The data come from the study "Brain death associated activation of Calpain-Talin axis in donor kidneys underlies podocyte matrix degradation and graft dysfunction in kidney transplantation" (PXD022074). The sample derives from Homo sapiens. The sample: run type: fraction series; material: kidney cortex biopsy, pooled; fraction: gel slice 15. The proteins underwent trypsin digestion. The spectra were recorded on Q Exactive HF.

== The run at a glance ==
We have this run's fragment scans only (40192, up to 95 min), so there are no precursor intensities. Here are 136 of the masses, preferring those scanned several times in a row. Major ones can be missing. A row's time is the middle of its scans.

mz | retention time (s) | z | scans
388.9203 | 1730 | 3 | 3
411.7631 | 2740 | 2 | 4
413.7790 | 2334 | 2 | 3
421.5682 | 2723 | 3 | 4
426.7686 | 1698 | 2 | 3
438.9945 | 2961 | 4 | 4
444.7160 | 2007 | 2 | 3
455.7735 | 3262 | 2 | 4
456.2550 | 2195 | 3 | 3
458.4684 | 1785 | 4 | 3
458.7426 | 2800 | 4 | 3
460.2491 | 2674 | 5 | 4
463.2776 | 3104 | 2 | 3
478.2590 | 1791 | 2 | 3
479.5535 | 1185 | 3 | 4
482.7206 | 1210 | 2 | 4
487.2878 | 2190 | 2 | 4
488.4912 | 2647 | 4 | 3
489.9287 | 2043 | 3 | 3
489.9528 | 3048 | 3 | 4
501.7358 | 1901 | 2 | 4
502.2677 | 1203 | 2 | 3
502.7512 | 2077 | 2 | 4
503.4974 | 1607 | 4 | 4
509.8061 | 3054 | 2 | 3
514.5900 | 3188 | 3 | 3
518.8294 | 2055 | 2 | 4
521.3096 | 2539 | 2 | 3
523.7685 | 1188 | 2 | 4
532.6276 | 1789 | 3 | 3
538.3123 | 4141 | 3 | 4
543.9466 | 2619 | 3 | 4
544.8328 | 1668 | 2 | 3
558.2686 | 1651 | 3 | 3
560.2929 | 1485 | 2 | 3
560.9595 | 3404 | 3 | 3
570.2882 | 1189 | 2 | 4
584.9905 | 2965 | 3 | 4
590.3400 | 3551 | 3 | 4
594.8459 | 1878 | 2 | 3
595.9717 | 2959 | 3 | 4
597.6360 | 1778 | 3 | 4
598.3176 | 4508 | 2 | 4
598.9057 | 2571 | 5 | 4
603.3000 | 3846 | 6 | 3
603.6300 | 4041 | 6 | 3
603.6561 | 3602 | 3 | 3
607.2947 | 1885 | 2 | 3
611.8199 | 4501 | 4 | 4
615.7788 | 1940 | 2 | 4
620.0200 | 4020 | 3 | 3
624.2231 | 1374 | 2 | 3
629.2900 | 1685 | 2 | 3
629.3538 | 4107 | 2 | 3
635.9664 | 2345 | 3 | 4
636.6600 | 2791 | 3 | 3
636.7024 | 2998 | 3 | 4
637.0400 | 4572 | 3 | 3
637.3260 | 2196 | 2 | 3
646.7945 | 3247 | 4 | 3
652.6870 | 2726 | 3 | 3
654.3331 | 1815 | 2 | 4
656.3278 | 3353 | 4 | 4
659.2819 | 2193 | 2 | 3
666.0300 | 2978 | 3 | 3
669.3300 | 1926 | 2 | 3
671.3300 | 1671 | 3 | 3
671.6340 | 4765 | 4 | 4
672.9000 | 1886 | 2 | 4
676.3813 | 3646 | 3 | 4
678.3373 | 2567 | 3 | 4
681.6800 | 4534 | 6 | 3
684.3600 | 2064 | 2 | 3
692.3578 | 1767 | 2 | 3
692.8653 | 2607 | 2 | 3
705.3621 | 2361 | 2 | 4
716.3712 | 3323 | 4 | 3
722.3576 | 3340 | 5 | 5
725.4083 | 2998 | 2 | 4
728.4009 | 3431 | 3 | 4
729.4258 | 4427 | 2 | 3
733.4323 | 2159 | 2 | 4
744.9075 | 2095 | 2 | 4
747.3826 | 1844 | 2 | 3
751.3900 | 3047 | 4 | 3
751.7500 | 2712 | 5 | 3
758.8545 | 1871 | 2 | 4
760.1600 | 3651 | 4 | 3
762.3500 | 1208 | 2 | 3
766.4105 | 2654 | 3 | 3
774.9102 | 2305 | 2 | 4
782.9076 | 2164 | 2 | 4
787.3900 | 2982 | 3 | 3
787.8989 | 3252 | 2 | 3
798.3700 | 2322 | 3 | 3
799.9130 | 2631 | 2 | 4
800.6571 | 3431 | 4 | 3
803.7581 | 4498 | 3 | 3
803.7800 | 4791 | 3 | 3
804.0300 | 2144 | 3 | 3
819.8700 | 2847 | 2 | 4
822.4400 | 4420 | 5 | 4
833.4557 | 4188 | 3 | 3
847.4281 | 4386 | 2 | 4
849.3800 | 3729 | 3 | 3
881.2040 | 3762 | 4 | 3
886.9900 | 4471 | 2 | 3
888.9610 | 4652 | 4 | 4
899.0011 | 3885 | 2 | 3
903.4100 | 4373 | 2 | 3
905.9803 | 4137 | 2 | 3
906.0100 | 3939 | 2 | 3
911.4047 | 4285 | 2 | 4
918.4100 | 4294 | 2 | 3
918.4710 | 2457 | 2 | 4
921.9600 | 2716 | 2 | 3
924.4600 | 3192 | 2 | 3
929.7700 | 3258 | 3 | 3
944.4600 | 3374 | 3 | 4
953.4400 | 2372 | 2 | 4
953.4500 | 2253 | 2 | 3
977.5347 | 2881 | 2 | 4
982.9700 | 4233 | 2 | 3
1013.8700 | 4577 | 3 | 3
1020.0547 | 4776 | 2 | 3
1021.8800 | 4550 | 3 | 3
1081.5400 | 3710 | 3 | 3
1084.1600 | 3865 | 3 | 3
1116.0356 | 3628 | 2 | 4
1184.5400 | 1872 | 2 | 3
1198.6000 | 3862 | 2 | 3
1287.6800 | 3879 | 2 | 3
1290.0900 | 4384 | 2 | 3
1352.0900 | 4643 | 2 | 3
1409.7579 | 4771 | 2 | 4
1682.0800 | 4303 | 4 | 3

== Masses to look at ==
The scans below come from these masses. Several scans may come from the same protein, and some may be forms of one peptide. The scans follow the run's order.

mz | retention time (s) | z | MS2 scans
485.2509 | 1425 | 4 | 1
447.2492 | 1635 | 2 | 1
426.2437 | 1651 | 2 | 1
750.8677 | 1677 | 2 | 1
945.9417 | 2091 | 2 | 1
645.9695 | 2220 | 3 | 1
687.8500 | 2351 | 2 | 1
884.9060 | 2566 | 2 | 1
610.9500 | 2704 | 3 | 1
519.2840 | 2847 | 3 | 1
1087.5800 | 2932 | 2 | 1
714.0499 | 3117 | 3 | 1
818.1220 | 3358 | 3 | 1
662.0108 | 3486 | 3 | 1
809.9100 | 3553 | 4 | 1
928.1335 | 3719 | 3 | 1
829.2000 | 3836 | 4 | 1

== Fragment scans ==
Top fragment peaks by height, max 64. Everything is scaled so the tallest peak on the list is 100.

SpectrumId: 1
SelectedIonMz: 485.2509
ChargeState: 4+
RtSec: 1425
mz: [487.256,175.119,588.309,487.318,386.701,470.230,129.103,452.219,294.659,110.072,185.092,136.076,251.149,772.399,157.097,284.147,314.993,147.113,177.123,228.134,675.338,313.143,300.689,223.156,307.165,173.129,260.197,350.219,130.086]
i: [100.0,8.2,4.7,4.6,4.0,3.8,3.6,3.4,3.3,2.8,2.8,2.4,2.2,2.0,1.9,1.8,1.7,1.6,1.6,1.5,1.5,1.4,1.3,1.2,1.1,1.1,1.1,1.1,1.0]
Peaks accounted for: 487.256 (y4); 175.119 (y1); 588.309 (y5); 470.230 (y4-NH3); 294.659 (y5^2); 185.092 (internal SP); 157.097 (internal SP-CO); 228.134 (internal QV)
Sequence: LM(+15.99)AQVLC(+57.02)ELFQTSPQR via the M+1 peak
Est. probability: 55%

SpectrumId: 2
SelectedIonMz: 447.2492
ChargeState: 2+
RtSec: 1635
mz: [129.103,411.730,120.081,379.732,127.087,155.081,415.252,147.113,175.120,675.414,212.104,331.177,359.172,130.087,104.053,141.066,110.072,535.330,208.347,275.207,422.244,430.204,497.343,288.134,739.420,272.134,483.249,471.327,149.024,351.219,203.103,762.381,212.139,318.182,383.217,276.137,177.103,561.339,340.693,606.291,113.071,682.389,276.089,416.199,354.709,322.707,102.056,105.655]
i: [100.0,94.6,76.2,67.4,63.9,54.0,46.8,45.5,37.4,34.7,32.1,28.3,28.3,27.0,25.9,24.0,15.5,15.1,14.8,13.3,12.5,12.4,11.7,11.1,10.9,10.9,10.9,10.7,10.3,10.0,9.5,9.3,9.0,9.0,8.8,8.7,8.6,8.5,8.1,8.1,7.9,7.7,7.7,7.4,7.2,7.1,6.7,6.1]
Peaks accounted for: 129.103 (y1-H2O); 120.081 (Imm-F); 127.087 (a2); 155.081 (b2); 415.252 (p-CH4SO^2); 147.113 (y1); 212.104 (b3); 331.177 (a4); 359.172 (b4); 130.087 (y1-NH3); 104.053 (Imm-M); 535.330 (y4); 275.207 (y2); 422.244 (y3); 739.420 (y6); 471.327 (y4-CH4SO); 318.182 (internal GFL); 682.389 (y5)
Sequence: (+26.02)-AGGFLM(+15.99)KK
Est. probability: 70%

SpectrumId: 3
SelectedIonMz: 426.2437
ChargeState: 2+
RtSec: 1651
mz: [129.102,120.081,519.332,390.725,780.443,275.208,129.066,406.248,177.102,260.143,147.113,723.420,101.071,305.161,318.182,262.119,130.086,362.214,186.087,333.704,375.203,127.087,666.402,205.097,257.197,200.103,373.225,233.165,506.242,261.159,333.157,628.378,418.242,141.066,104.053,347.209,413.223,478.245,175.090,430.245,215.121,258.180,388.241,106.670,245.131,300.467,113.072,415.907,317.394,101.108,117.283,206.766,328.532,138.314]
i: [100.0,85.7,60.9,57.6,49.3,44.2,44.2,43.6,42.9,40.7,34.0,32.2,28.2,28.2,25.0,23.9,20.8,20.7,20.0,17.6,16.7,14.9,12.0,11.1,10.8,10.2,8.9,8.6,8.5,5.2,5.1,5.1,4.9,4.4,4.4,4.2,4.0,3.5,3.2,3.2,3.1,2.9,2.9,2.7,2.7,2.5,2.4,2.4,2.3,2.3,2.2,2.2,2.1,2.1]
Peaks accounted for: 129.102 (y1-H2O); 120.081 (Imm-F); 519.332 (y4); 390.725 (y7^2); 780.443 (y7); 275.208 (y2); 129.066 (b2); 406.248 (y3); 177.102 (internal GF-CO); 260.143 (internal MK); 147.113 (y1); 723.420 (y6); 101.071 (a2); 305.161 (a4); 318.182 (internal GFL); 262.119 (internal GGF); 130.086 (y1-NH3); 362.214 (y6^2); 186.087 (b3); 333.704 (y5^2); 375.203 (internal GGFL); 666.402 (y5); 205.097 (internal GF); 257.197 (y2-H2O); 373.225 (internal LMK); 233.165 (internal FL-CO); 261.159 (internal FL); 333.157 (b4); 104.053 (Imm-M); 258.180 (y2-NH3); 245.131 (internal LM); 101.108 (Imm-K)
Sequence: AGGFLMKK
Est. probability: 99%

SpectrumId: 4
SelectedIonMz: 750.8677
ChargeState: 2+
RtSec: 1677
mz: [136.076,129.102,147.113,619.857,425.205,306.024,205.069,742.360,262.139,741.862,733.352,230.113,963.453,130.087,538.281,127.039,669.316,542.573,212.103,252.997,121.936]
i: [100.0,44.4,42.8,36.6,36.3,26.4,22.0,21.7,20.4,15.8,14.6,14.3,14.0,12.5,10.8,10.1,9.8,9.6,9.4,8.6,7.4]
Peaks accounted for: 136.076 (Imm-Y); 129.102 (y1-H2O); 147.113 (y1); 425.205 (y3); 742.360 (p-NH3^2); 262.139 (y2); 741.862 (p-H2O^2); 230.113 (b2); 963.453 (b8); 130.087 (y1-NH3); 538.281 (y4); 212.103 (b2-H2O)
Sequence: QTYEQANKIYDK
Est. probability: 90%

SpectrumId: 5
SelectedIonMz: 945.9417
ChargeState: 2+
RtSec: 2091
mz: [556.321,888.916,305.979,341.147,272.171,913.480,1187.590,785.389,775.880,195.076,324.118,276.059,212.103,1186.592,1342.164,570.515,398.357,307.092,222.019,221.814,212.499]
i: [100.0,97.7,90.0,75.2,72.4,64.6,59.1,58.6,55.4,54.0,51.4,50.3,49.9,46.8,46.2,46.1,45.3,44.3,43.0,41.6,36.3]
Peaks accounted for: 556.321 (y5); 888.916 (y15^2); 341.147 (b3); 272.171 (y2); 913.480 (y8); 1187.590 (y10 13C); 785.389 (y7); 775.880 (y13^2); 195.076 (b2-NH3); 324.118 (b3-NH3); 212.103 (b2); 1186.592 (y10)
Sequence: NPESNYC(+57.02)LKNDLGNPR
Est. probability: 99%

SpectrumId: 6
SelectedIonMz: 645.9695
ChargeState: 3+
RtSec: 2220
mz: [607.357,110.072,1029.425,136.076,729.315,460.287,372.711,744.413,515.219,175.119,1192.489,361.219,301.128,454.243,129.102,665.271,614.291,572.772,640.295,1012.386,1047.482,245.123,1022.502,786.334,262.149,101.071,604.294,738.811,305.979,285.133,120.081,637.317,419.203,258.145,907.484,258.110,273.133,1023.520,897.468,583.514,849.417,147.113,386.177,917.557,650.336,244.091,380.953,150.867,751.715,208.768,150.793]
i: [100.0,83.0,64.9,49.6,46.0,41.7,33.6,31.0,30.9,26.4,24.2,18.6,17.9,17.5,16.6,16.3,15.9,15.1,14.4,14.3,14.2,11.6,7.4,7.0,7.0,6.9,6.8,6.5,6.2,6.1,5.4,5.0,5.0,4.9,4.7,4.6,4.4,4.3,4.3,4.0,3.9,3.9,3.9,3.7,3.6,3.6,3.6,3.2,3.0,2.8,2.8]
Peaks accounted for: 607.357 (y5); 110.072 (Imm-H); 1029.425 (b9); 136.076 (Imm-Y); 729.315 (b6); 460.287 (y4); 372.711 (y6^2); 744.413 (y6); 515.219 (b4); 175.119 (y1); 1192.489 (b10); 361.219 (y3); 301.128 (internal YH); 454.243 (y7^2); 665.271 (b11^2); 614.291 (b5); 640.295 (p-NH3^3); 1012.386 (b9-NH3); 245.123 (y2-NH3); 1022.502 (y8); 786.334 (b7); 262.149 (y2); 101.071 (Imm-Q); 604.294 (y10^2); 738.811 (b12^2); 285.133 (internal HF); 120.081 (Imm-F); 907.484 (y7); 258.110 (b4^2); 273.133 (internal YH-CO); 386.177 (b3); 244.091 (internal NE)
Sequence: RDNEVDGQDYHFVVSR
Est. probability: 99%

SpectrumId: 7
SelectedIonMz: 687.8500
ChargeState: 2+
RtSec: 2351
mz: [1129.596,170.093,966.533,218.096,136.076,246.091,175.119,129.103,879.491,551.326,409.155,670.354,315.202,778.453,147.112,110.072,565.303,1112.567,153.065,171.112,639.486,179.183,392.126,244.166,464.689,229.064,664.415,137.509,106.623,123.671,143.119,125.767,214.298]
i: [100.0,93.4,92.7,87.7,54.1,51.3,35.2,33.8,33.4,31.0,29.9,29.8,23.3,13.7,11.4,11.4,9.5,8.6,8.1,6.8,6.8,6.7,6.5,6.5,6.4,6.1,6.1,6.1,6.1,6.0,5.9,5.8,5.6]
Peaks accounted for: 1129.596 (y9); 966.533 (y8); 218.096 (a2); 136.076 (Imm-Y); 246.091 (b2); 175.119 (y1); 879.491 (y7); 551.326 (y4); 409.155 (b3); 778.453 (y6); 565.303 (y9^2); 1112.567 (y9-NH3); 392.126 (b3-NH3); 229.064 (b2-NH3); 664.415 (y5)
Sequence: NMYSTNIFTKR
Est. probability: 90%

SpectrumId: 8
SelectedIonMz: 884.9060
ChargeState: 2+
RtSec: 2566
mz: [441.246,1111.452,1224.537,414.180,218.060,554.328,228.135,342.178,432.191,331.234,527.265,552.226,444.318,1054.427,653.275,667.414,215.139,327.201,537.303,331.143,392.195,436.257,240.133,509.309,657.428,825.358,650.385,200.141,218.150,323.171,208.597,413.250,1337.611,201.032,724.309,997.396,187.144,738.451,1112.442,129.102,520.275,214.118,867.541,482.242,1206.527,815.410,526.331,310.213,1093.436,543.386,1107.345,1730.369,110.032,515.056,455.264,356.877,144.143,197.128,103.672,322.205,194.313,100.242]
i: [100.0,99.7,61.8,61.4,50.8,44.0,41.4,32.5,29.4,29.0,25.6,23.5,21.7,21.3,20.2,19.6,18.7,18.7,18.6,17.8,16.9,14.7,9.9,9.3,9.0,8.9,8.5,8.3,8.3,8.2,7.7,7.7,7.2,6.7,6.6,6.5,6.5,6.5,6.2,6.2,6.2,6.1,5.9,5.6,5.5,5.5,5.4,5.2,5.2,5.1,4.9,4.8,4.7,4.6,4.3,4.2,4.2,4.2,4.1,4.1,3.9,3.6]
Peaks accounted for: 1111.452 (y11); 1224.537 (y12); 414.180 (b4-H2O); 218.060 (b2); 228.135 (internal IGG); 432.191 (b4); 527.265 (b5-H2O); 552.226 (y4); 1054.427 (y10); 653.275 (y5); 215.139 (internal IT); 331.143 (b3); 392.195 (y3); 825.358 (y7); 200.141 (y2-H2O); 218.150 (y2); 1337.611 (y13); 724.309 (y6); 997.396 (y9); 187.144 (internal IT-CO); 129.102 (y1-H2O); 1206.527 (y12-H2O); 1093.436 (y11-H2O); 197.128 (internal IT-H2O)
Sequence: GC(+57.02)ITIIGGGDTATC(+57.02)C(+71.04)AK
Est. probability: 75%

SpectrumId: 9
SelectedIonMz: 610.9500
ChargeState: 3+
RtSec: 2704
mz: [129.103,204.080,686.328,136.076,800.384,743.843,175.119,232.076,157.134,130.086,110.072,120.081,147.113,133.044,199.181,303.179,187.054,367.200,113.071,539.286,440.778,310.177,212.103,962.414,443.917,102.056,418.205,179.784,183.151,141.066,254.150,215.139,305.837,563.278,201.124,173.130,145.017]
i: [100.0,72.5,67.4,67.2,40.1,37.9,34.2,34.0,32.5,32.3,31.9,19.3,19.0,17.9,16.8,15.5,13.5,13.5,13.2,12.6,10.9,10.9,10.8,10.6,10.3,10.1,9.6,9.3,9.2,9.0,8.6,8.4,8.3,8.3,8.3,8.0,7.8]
Peaks accounted for: 129.103 (y1-H2O); 204.080 (a2); 686.328 (y12^2); 136.076 (Imm-Y); 800.384 (y14^2); 743.843 (y13^2); 232.076 (b2); 130.086 (y1-NH3); 120.081 (Imm-F); 147.113 (y1); 133.044 (a1); 367.200 (y3); 539.286 (y5); 310.177 (y2); 102.056 (Imm-E)
Sequence: C(+57.02)ALDFRDGEEVATGYK
Est. probability: 90%

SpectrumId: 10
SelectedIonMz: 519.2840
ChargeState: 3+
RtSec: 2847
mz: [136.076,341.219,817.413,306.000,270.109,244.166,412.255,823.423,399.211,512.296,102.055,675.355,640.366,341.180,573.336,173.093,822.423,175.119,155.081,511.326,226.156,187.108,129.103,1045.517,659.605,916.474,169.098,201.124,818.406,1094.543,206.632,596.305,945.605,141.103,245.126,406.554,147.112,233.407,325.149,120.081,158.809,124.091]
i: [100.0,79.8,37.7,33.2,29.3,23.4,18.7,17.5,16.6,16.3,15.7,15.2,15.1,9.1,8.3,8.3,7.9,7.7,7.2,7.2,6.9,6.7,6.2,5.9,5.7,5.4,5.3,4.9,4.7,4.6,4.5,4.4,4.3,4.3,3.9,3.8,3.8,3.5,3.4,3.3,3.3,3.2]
Peaks accounted for: 341.219 (y3); 817.413 (b7); 244.166 (y2); 412.255 (y4); 102.055 (Imm-E); 640.366 (y6); 573.336 (b5); 511.326 (y5); 226.156 (b2); 129.103 (y1-H2O); 1045.517 (b9); 916.474 (b8); 206.632 (y4^2); 147.112 (y1); 120.081 (Imm-F)
Sequence: KPFSIEDVEVAPPK
Est. probability: 99%

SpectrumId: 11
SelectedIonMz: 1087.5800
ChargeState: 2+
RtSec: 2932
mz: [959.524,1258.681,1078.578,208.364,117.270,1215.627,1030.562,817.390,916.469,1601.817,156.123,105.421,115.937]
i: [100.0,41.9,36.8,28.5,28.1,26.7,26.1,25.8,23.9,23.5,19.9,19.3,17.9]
Compared with scan 10, the neutral mass is about 618.32 Da heavier. The peaks in common include that scan's b8. Moved by the same mass: that scan's y3 to 959.524 (y8 here), y4 to 1030.562 (y9 here), y6 to 1258.681 (y11 here).
Peaks accounted for: 959.524 (y8); 1258.681 (y11); 1078.578 (p-H2O^2); 1215.627 (b11); 1030.562 (y9); 916.469 (b8); 1601.817 (y14)
Sequence: KPFSIEDVEVAPPKAYEVR
Est. probability: 60%

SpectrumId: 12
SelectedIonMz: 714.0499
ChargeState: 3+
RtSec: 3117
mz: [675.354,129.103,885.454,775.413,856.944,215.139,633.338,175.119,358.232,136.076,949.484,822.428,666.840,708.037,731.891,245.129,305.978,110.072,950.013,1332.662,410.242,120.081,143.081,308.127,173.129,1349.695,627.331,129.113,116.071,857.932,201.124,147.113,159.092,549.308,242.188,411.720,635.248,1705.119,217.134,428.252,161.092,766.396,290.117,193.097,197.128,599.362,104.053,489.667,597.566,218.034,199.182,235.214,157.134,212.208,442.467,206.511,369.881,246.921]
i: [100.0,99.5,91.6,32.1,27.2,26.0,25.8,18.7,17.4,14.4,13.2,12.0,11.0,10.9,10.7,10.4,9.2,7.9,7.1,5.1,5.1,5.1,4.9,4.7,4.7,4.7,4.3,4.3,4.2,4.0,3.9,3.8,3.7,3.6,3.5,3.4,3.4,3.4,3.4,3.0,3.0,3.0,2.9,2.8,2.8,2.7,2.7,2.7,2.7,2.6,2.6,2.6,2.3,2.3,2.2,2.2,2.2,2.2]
Peaks accounted for: 675.354 (y12^2); 885.454 (y16^2); 775.413 (y14^2); 856.944 (y15^2); 215.139 (a2); 633.338 (y17^3); 175.119 (y1); 358.232 (y6^2); 136.076 (Imm-Y); 666.840 (y12-NH3^2); 708.037 (p-H2O^3); 731.891 (y13^2); 245.129 (internal PF); 1332.662 (y12-NH3); 410.242 (b4-H2O); 120.081 (Imm-F); 308.127 (internal GYS); 173.129 (internal SI-CO); 1349.695 (y12); 129.113 (Imm-R); 201.124 (internal SI); 242.188 (internal LK); 635.248 (internal PFMGSD); 217.134 (internal PF-CO); 428.252 (b4); 599.362 (y5-NH3); 104.053 (Imm-M)
Sequence: ELKGYSIPFMGSDVSVVRR
Est. probability: 90%

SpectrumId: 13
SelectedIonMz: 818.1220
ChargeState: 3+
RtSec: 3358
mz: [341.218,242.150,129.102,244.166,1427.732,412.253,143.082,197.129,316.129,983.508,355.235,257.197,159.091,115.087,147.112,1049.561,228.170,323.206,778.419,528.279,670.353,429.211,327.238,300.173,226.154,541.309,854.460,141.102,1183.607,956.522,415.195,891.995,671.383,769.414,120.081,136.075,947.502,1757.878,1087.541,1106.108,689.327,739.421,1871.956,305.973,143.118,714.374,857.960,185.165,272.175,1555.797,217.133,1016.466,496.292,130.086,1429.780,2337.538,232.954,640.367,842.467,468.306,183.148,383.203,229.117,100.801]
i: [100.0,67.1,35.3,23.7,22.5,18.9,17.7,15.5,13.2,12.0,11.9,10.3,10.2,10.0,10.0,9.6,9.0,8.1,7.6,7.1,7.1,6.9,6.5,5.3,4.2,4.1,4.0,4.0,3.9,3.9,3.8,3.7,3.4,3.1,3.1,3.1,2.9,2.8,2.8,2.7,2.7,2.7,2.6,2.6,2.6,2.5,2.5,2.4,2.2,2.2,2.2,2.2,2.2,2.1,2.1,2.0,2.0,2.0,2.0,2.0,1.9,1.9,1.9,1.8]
Relative to scan 10, this peptide measures about 896.51 Da heavier. Recurring here: that scan's y1, y2, y3, y4 and y6.
Peaks accounted for: 341.218 (y3); 242.150 (b3); 129.102 (y1-H2O); 244.166 (y2); 1427.732 (y13); 412.253 (y4); 143.082 (b2); 316.129 (internal WE); 983.508 (y9); 355.235 (b4); 257.197 (internal KK); 159.091 (Imm-W); 115.087 (a2); 147.112 (y1); 1049.561 (y18^2); 228.170 (internal VK); 323.206 (y3-H2O); 778.419 (y14^2); 528.279 (internal VLWE); 670.353 (b6); 429.211 (internal LWE); 327.238 (a4); 226.154 (y2-H2O); 541.309 (b5); 854.460 (y8); 1183.607 (y11); 956.522 (y17^2); 415.195 (internal WEV); 891.995 (y16^2); 769.414 (b7); 120.081 (Imm-F); 947.502 (y17-H2O^2); 1106.108 (y19^2); 739.421 (y7); 714.374 (y13^2); 130.086 (y1-NH3); 640.367 (y6); 842.467 (y15^2); 229.117 (internal EV)
Sequence: AAVLWEVKKPFSIEDVEVAPPK
Est. probability: 99%

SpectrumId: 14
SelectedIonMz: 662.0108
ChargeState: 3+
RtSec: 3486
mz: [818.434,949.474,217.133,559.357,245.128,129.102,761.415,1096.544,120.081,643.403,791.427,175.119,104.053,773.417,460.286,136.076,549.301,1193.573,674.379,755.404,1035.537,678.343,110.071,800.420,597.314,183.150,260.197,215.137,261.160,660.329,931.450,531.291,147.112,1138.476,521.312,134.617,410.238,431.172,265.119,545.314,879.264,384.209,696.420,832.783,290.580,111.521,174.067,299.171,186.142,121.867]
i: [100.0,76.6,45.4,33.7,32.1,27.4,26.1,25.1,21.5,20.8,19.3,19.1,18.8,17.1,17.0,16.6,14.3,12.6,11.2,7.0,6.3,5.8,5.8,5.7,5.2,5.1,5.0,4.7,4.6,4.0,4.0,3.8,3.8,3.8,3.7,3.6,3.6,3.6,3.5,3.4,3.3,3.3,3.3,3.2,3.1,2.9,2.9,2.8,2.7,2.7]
Peaks accounted for: 818.434 (y8); 949.474 (y9); 217.133 (internal PF-CO); 559.357 (y5); 245.128 (internal PF); 761.415 (y7); 1096.544 (y10); 120.081 (Imm-F); 791.427 (b7); 175.119 (y1); 104.053 (Imm-M); 773.417 (b7-H2O); 460.286 (y4); 136.076 (Imm-Y); 674.379 (y6); 1035.537 (b9); 678.343 (b6); 800.420 (y8-H2O); 215.137 (a2); 660.329 (b6-H2O); 410.238 (b4-H2O)
Sequence: ELKGYSIPFMGSDVSVVR
Est. probability: 99%

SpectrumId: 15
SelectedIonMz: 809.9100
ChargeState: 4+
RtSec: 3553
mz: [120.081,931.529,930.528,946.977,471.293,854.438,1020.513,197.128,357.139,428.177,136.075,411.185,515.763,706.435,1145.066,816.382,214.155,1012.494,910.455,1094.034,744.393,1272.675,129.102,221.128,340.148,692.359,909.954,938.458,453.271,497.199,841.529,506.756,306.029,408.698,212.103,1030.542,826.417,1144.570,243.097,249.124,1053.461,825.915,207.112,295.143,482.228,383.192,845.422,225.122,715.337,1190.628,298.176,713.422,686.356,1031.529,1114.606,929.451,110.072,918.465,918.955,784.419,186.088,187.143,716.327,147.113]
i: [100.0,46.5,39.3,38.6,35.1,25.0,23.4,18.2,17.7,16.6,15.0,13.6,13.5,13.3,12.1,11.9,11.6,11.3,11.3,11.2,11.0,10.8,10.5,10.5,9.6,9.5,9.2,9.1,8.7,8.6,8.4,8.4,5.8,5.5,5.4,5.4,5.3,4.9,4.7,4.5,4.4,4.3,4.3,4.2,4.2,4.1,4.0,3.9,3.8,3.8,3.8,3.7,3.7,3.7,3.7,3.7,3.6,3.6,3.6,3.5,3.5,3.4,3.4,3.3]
Peaks accounted for: 120.081 (Imm-F); 946.977 (y18^2); 471.293 (y4); 854.438 (y16^2); 1020.513 (y19^2); 136.075 (Imm-Y); 411.185 (b4-NH3); 1145.066 (y21^2 13C); 816.382 (b8-H2O); 214.155 (a2); 910.455 (y17-NH3^2 13C); 1094.034 (y20^2); 744.393 (y14^2); 1272.675 (y12); 129.102 (y1-H2O); 221.128 (internal FT-CO); 340.148 (b3-NH3); 692.359 (y13-NH3^2); 909.954 (y17-NH3^2); 938.458 (y18-NH3^2); 841.529 (y7); 212.103 (internal PN); 826.417 (y15^2 13C); 1144.570 (y21^2); 249.124 (internal FT); 825.915 (y15^2); 295.143 (internal FF); 482.228 (b5-NH3); 845.422 (y16-H2O^2); 225.122 (b2-NH3); 715.337 (b7-H2O); 713.422 (y6); 1114.606 (y10); 918.465 (y17^2); 186.088 (internal GQ); 716.327 (b7-NH3); 147.113 (y1)
Sequence: QIDAASFTLTFFGQGYSQGTGTDKNKPNIK via the M+2 peak
Est. probability: 90%

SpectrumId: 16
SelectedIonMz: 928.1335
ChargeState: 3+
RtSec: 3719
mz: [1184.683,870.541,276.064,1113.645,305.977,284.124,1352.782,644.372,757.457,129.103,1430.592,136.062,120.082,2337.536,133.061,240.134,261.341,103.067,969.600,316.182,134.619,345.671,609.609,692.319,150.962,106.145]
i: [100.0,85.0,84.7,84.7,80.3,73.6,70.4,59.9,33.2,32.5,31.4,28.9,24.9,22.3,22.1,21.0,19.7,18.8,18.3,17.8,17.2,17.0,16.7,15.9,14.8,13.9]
Peaks accounted for: 1184.683 (y11); 870.541 (y7); 276.064 (b2); 1113.645 (y10); 284.124 (internal GPE); 1352.782 (y13); 644.372 (y5); 757.457 (y6); 1430.592 (b13); 240.134 (internal PAA); 969.600 (y8)
Sequence: DC(+57.02)VGPEVEKAC(+57.02)ANPAAGSVILLENLR
Est. probability: 90%

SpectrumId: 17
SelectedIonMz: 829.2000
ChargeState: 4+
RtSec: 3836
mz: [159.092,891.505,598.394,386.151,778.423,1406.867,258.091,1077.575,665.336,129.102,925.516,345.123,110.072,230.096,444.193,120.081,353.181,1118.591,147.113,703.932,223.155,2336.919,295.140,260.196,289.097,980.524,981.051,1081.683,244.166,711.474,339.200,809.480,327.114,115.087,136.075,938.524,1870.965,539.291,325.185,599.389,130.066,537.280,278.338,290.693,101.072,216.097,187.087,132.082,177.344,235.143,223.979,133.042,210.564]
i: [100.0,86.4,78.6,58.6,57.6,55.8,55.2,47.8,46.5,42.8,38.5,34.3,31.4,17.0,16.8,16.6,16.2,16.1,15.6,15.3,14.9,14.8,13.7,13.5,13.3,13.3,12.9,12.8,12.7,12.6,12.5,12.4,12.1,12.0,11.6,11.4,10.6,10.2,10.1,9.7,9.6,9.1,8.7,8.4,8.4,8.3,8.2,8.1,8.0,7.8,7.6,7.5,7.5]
Peaks accounted for: 159.092 (Imm-W); 891.505 (b8); 598.394 (y5); 386.151 (internal PC(+57.02)Q); 778.423 (b7); 1406.867 (y12); 258.091 (internal PC(+57.02)); 1077.575 (b9); 665.336 (b6); 129.102 (y1-H2O); 925.516 (y16^2); 345.123 (internal PSC(+57.02)); 110.072 (Imm-H); 230.096 (internal PC(+57.02)-CO); 444.193 (internal PSC(+57.02)V); 147.113 (y1); 703.932 (y12^2); 260.196 (y2); 289.097 (internal C(+57.02)Q); 981.051 (y17-NH3^2); 1081.683 (y9); 244.166 (a3); 711.474 (y6); 339.200 (internal LPQ); 327.114 (internal PSC(+57.02)-H2O); 539.291 (b9^2); 537.280 (b5); 101.072 (Imm-Q); 133.042 (Imm-C(cam))
Sequence: TGLQHQIIWPC(+57.02)QPSC(+57.02)VPLDEKLLPQLLK via the M+2 peak
Est. probability: 65%
Not ruled out: TGLQHQIIWPC(+57.02)Q(+0.98)PSC(+57.02)VPLDEKLLPQLLK via the M+1 peak 20%

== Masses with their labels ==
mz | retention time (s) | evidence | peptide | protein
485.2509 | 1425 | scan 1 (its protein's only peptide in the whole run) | LM(+15.99)AQVLC(+57.02)ELFQTSPQR via the M+1 peak (uncertain) | BIRC6, if the peptide is right (rests on one peptide)
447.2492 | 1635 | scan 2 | (+26.02)-AGGFLM(+15.99)KK (uncertain) | PGK1, if the peptide is right
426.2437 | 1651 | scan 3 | AGGFLMKK | PGK1
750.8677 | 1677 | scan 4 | QTYEQANKIYDK | DLG3
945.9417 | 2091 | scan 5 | NPESNYC(+57.02)LKNDLGNPR | ADH1B (or a close relative)
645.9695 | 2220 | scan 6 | RDNEVDGQDYHFVVSR | DLG3
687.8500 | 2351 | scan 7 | NMYSTNIFTKR | ARSB
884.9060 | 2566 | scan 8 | GC(+57.02)ITIIGGGDTATC(+57.02)C(+71.04)AK (uncertain) | PGK1, if the peptide is right
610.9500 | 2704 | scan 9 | C(+57.02)ALDFRDGEEVATGYK | ARSB
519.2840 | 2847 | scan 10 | KPFSIEDVEVAPPK | ADH1B
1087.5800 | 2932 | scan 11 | KPFSIEDVEVAPPKAYEVR (uncertain) | ADH1B, if the peptide is right
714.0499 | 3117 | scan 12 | ELKGYSIPFMGSDVSVVRR | SCCPDH
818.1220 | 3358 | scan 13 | AAVLWEVKKPFSIEDVEVAPPK | ADH1B
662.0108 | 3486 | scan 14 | ELKGYSIPFMGSDVSVVR | SCCPDH
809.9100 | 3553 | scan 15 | QIDAASFTLTFFGQGYSQGTGTDKNKPNIK via the M+2 peak | SCCPDH
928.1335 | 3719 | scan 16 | DC(+57.02)VGPEVEKAC(+57.02)ANPAAGSVILLENLR | PGK1
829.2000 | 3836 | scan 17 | TGLQHQIIWPC(+57.02)QPSC(+57.02)VPLDEKLLPQLLK via the M+2 peak (uncertain) | ARSB

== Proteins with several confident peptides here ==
- Scans 3 and 16: 2 peptides of Phosphoglycerate kinase 1 (PGK1, P00558). These scans cover residues 98-123 and 185-192 of its 417 residues. Scans 2 and 8 may belong here too.
- Scans 4 and 6: 2 peptides of Disks large homolog 3 (DLG3, Q92796). These scans cover residues 664-679 and 758-769 of its 817 residues.
- Scans 5, 10 and 13: 3 peptides of All-trans-retinol dehydrogenase [NAD(+)] ADH1B (ADH1B, P00325). These scans cover residues 12-33 and 106-121 of its 375 residues. 1 of the peptides could also come from a close relative. Scan 11 may belong here too.
- Scans 7, 9 and 17: 3 peptides of Arylsulfatase B (ARSB, P15848). These scans cover residues 107-134 and 192-218 of its 533 residues.
- Scans 12, 14 and 15: 3 peptides of Saccharopine dehydrogenase-like oxidoreductase (SCCPDH, Q8NBX0). These scans cover residues 240-258 and 330-359 of its 429 residues.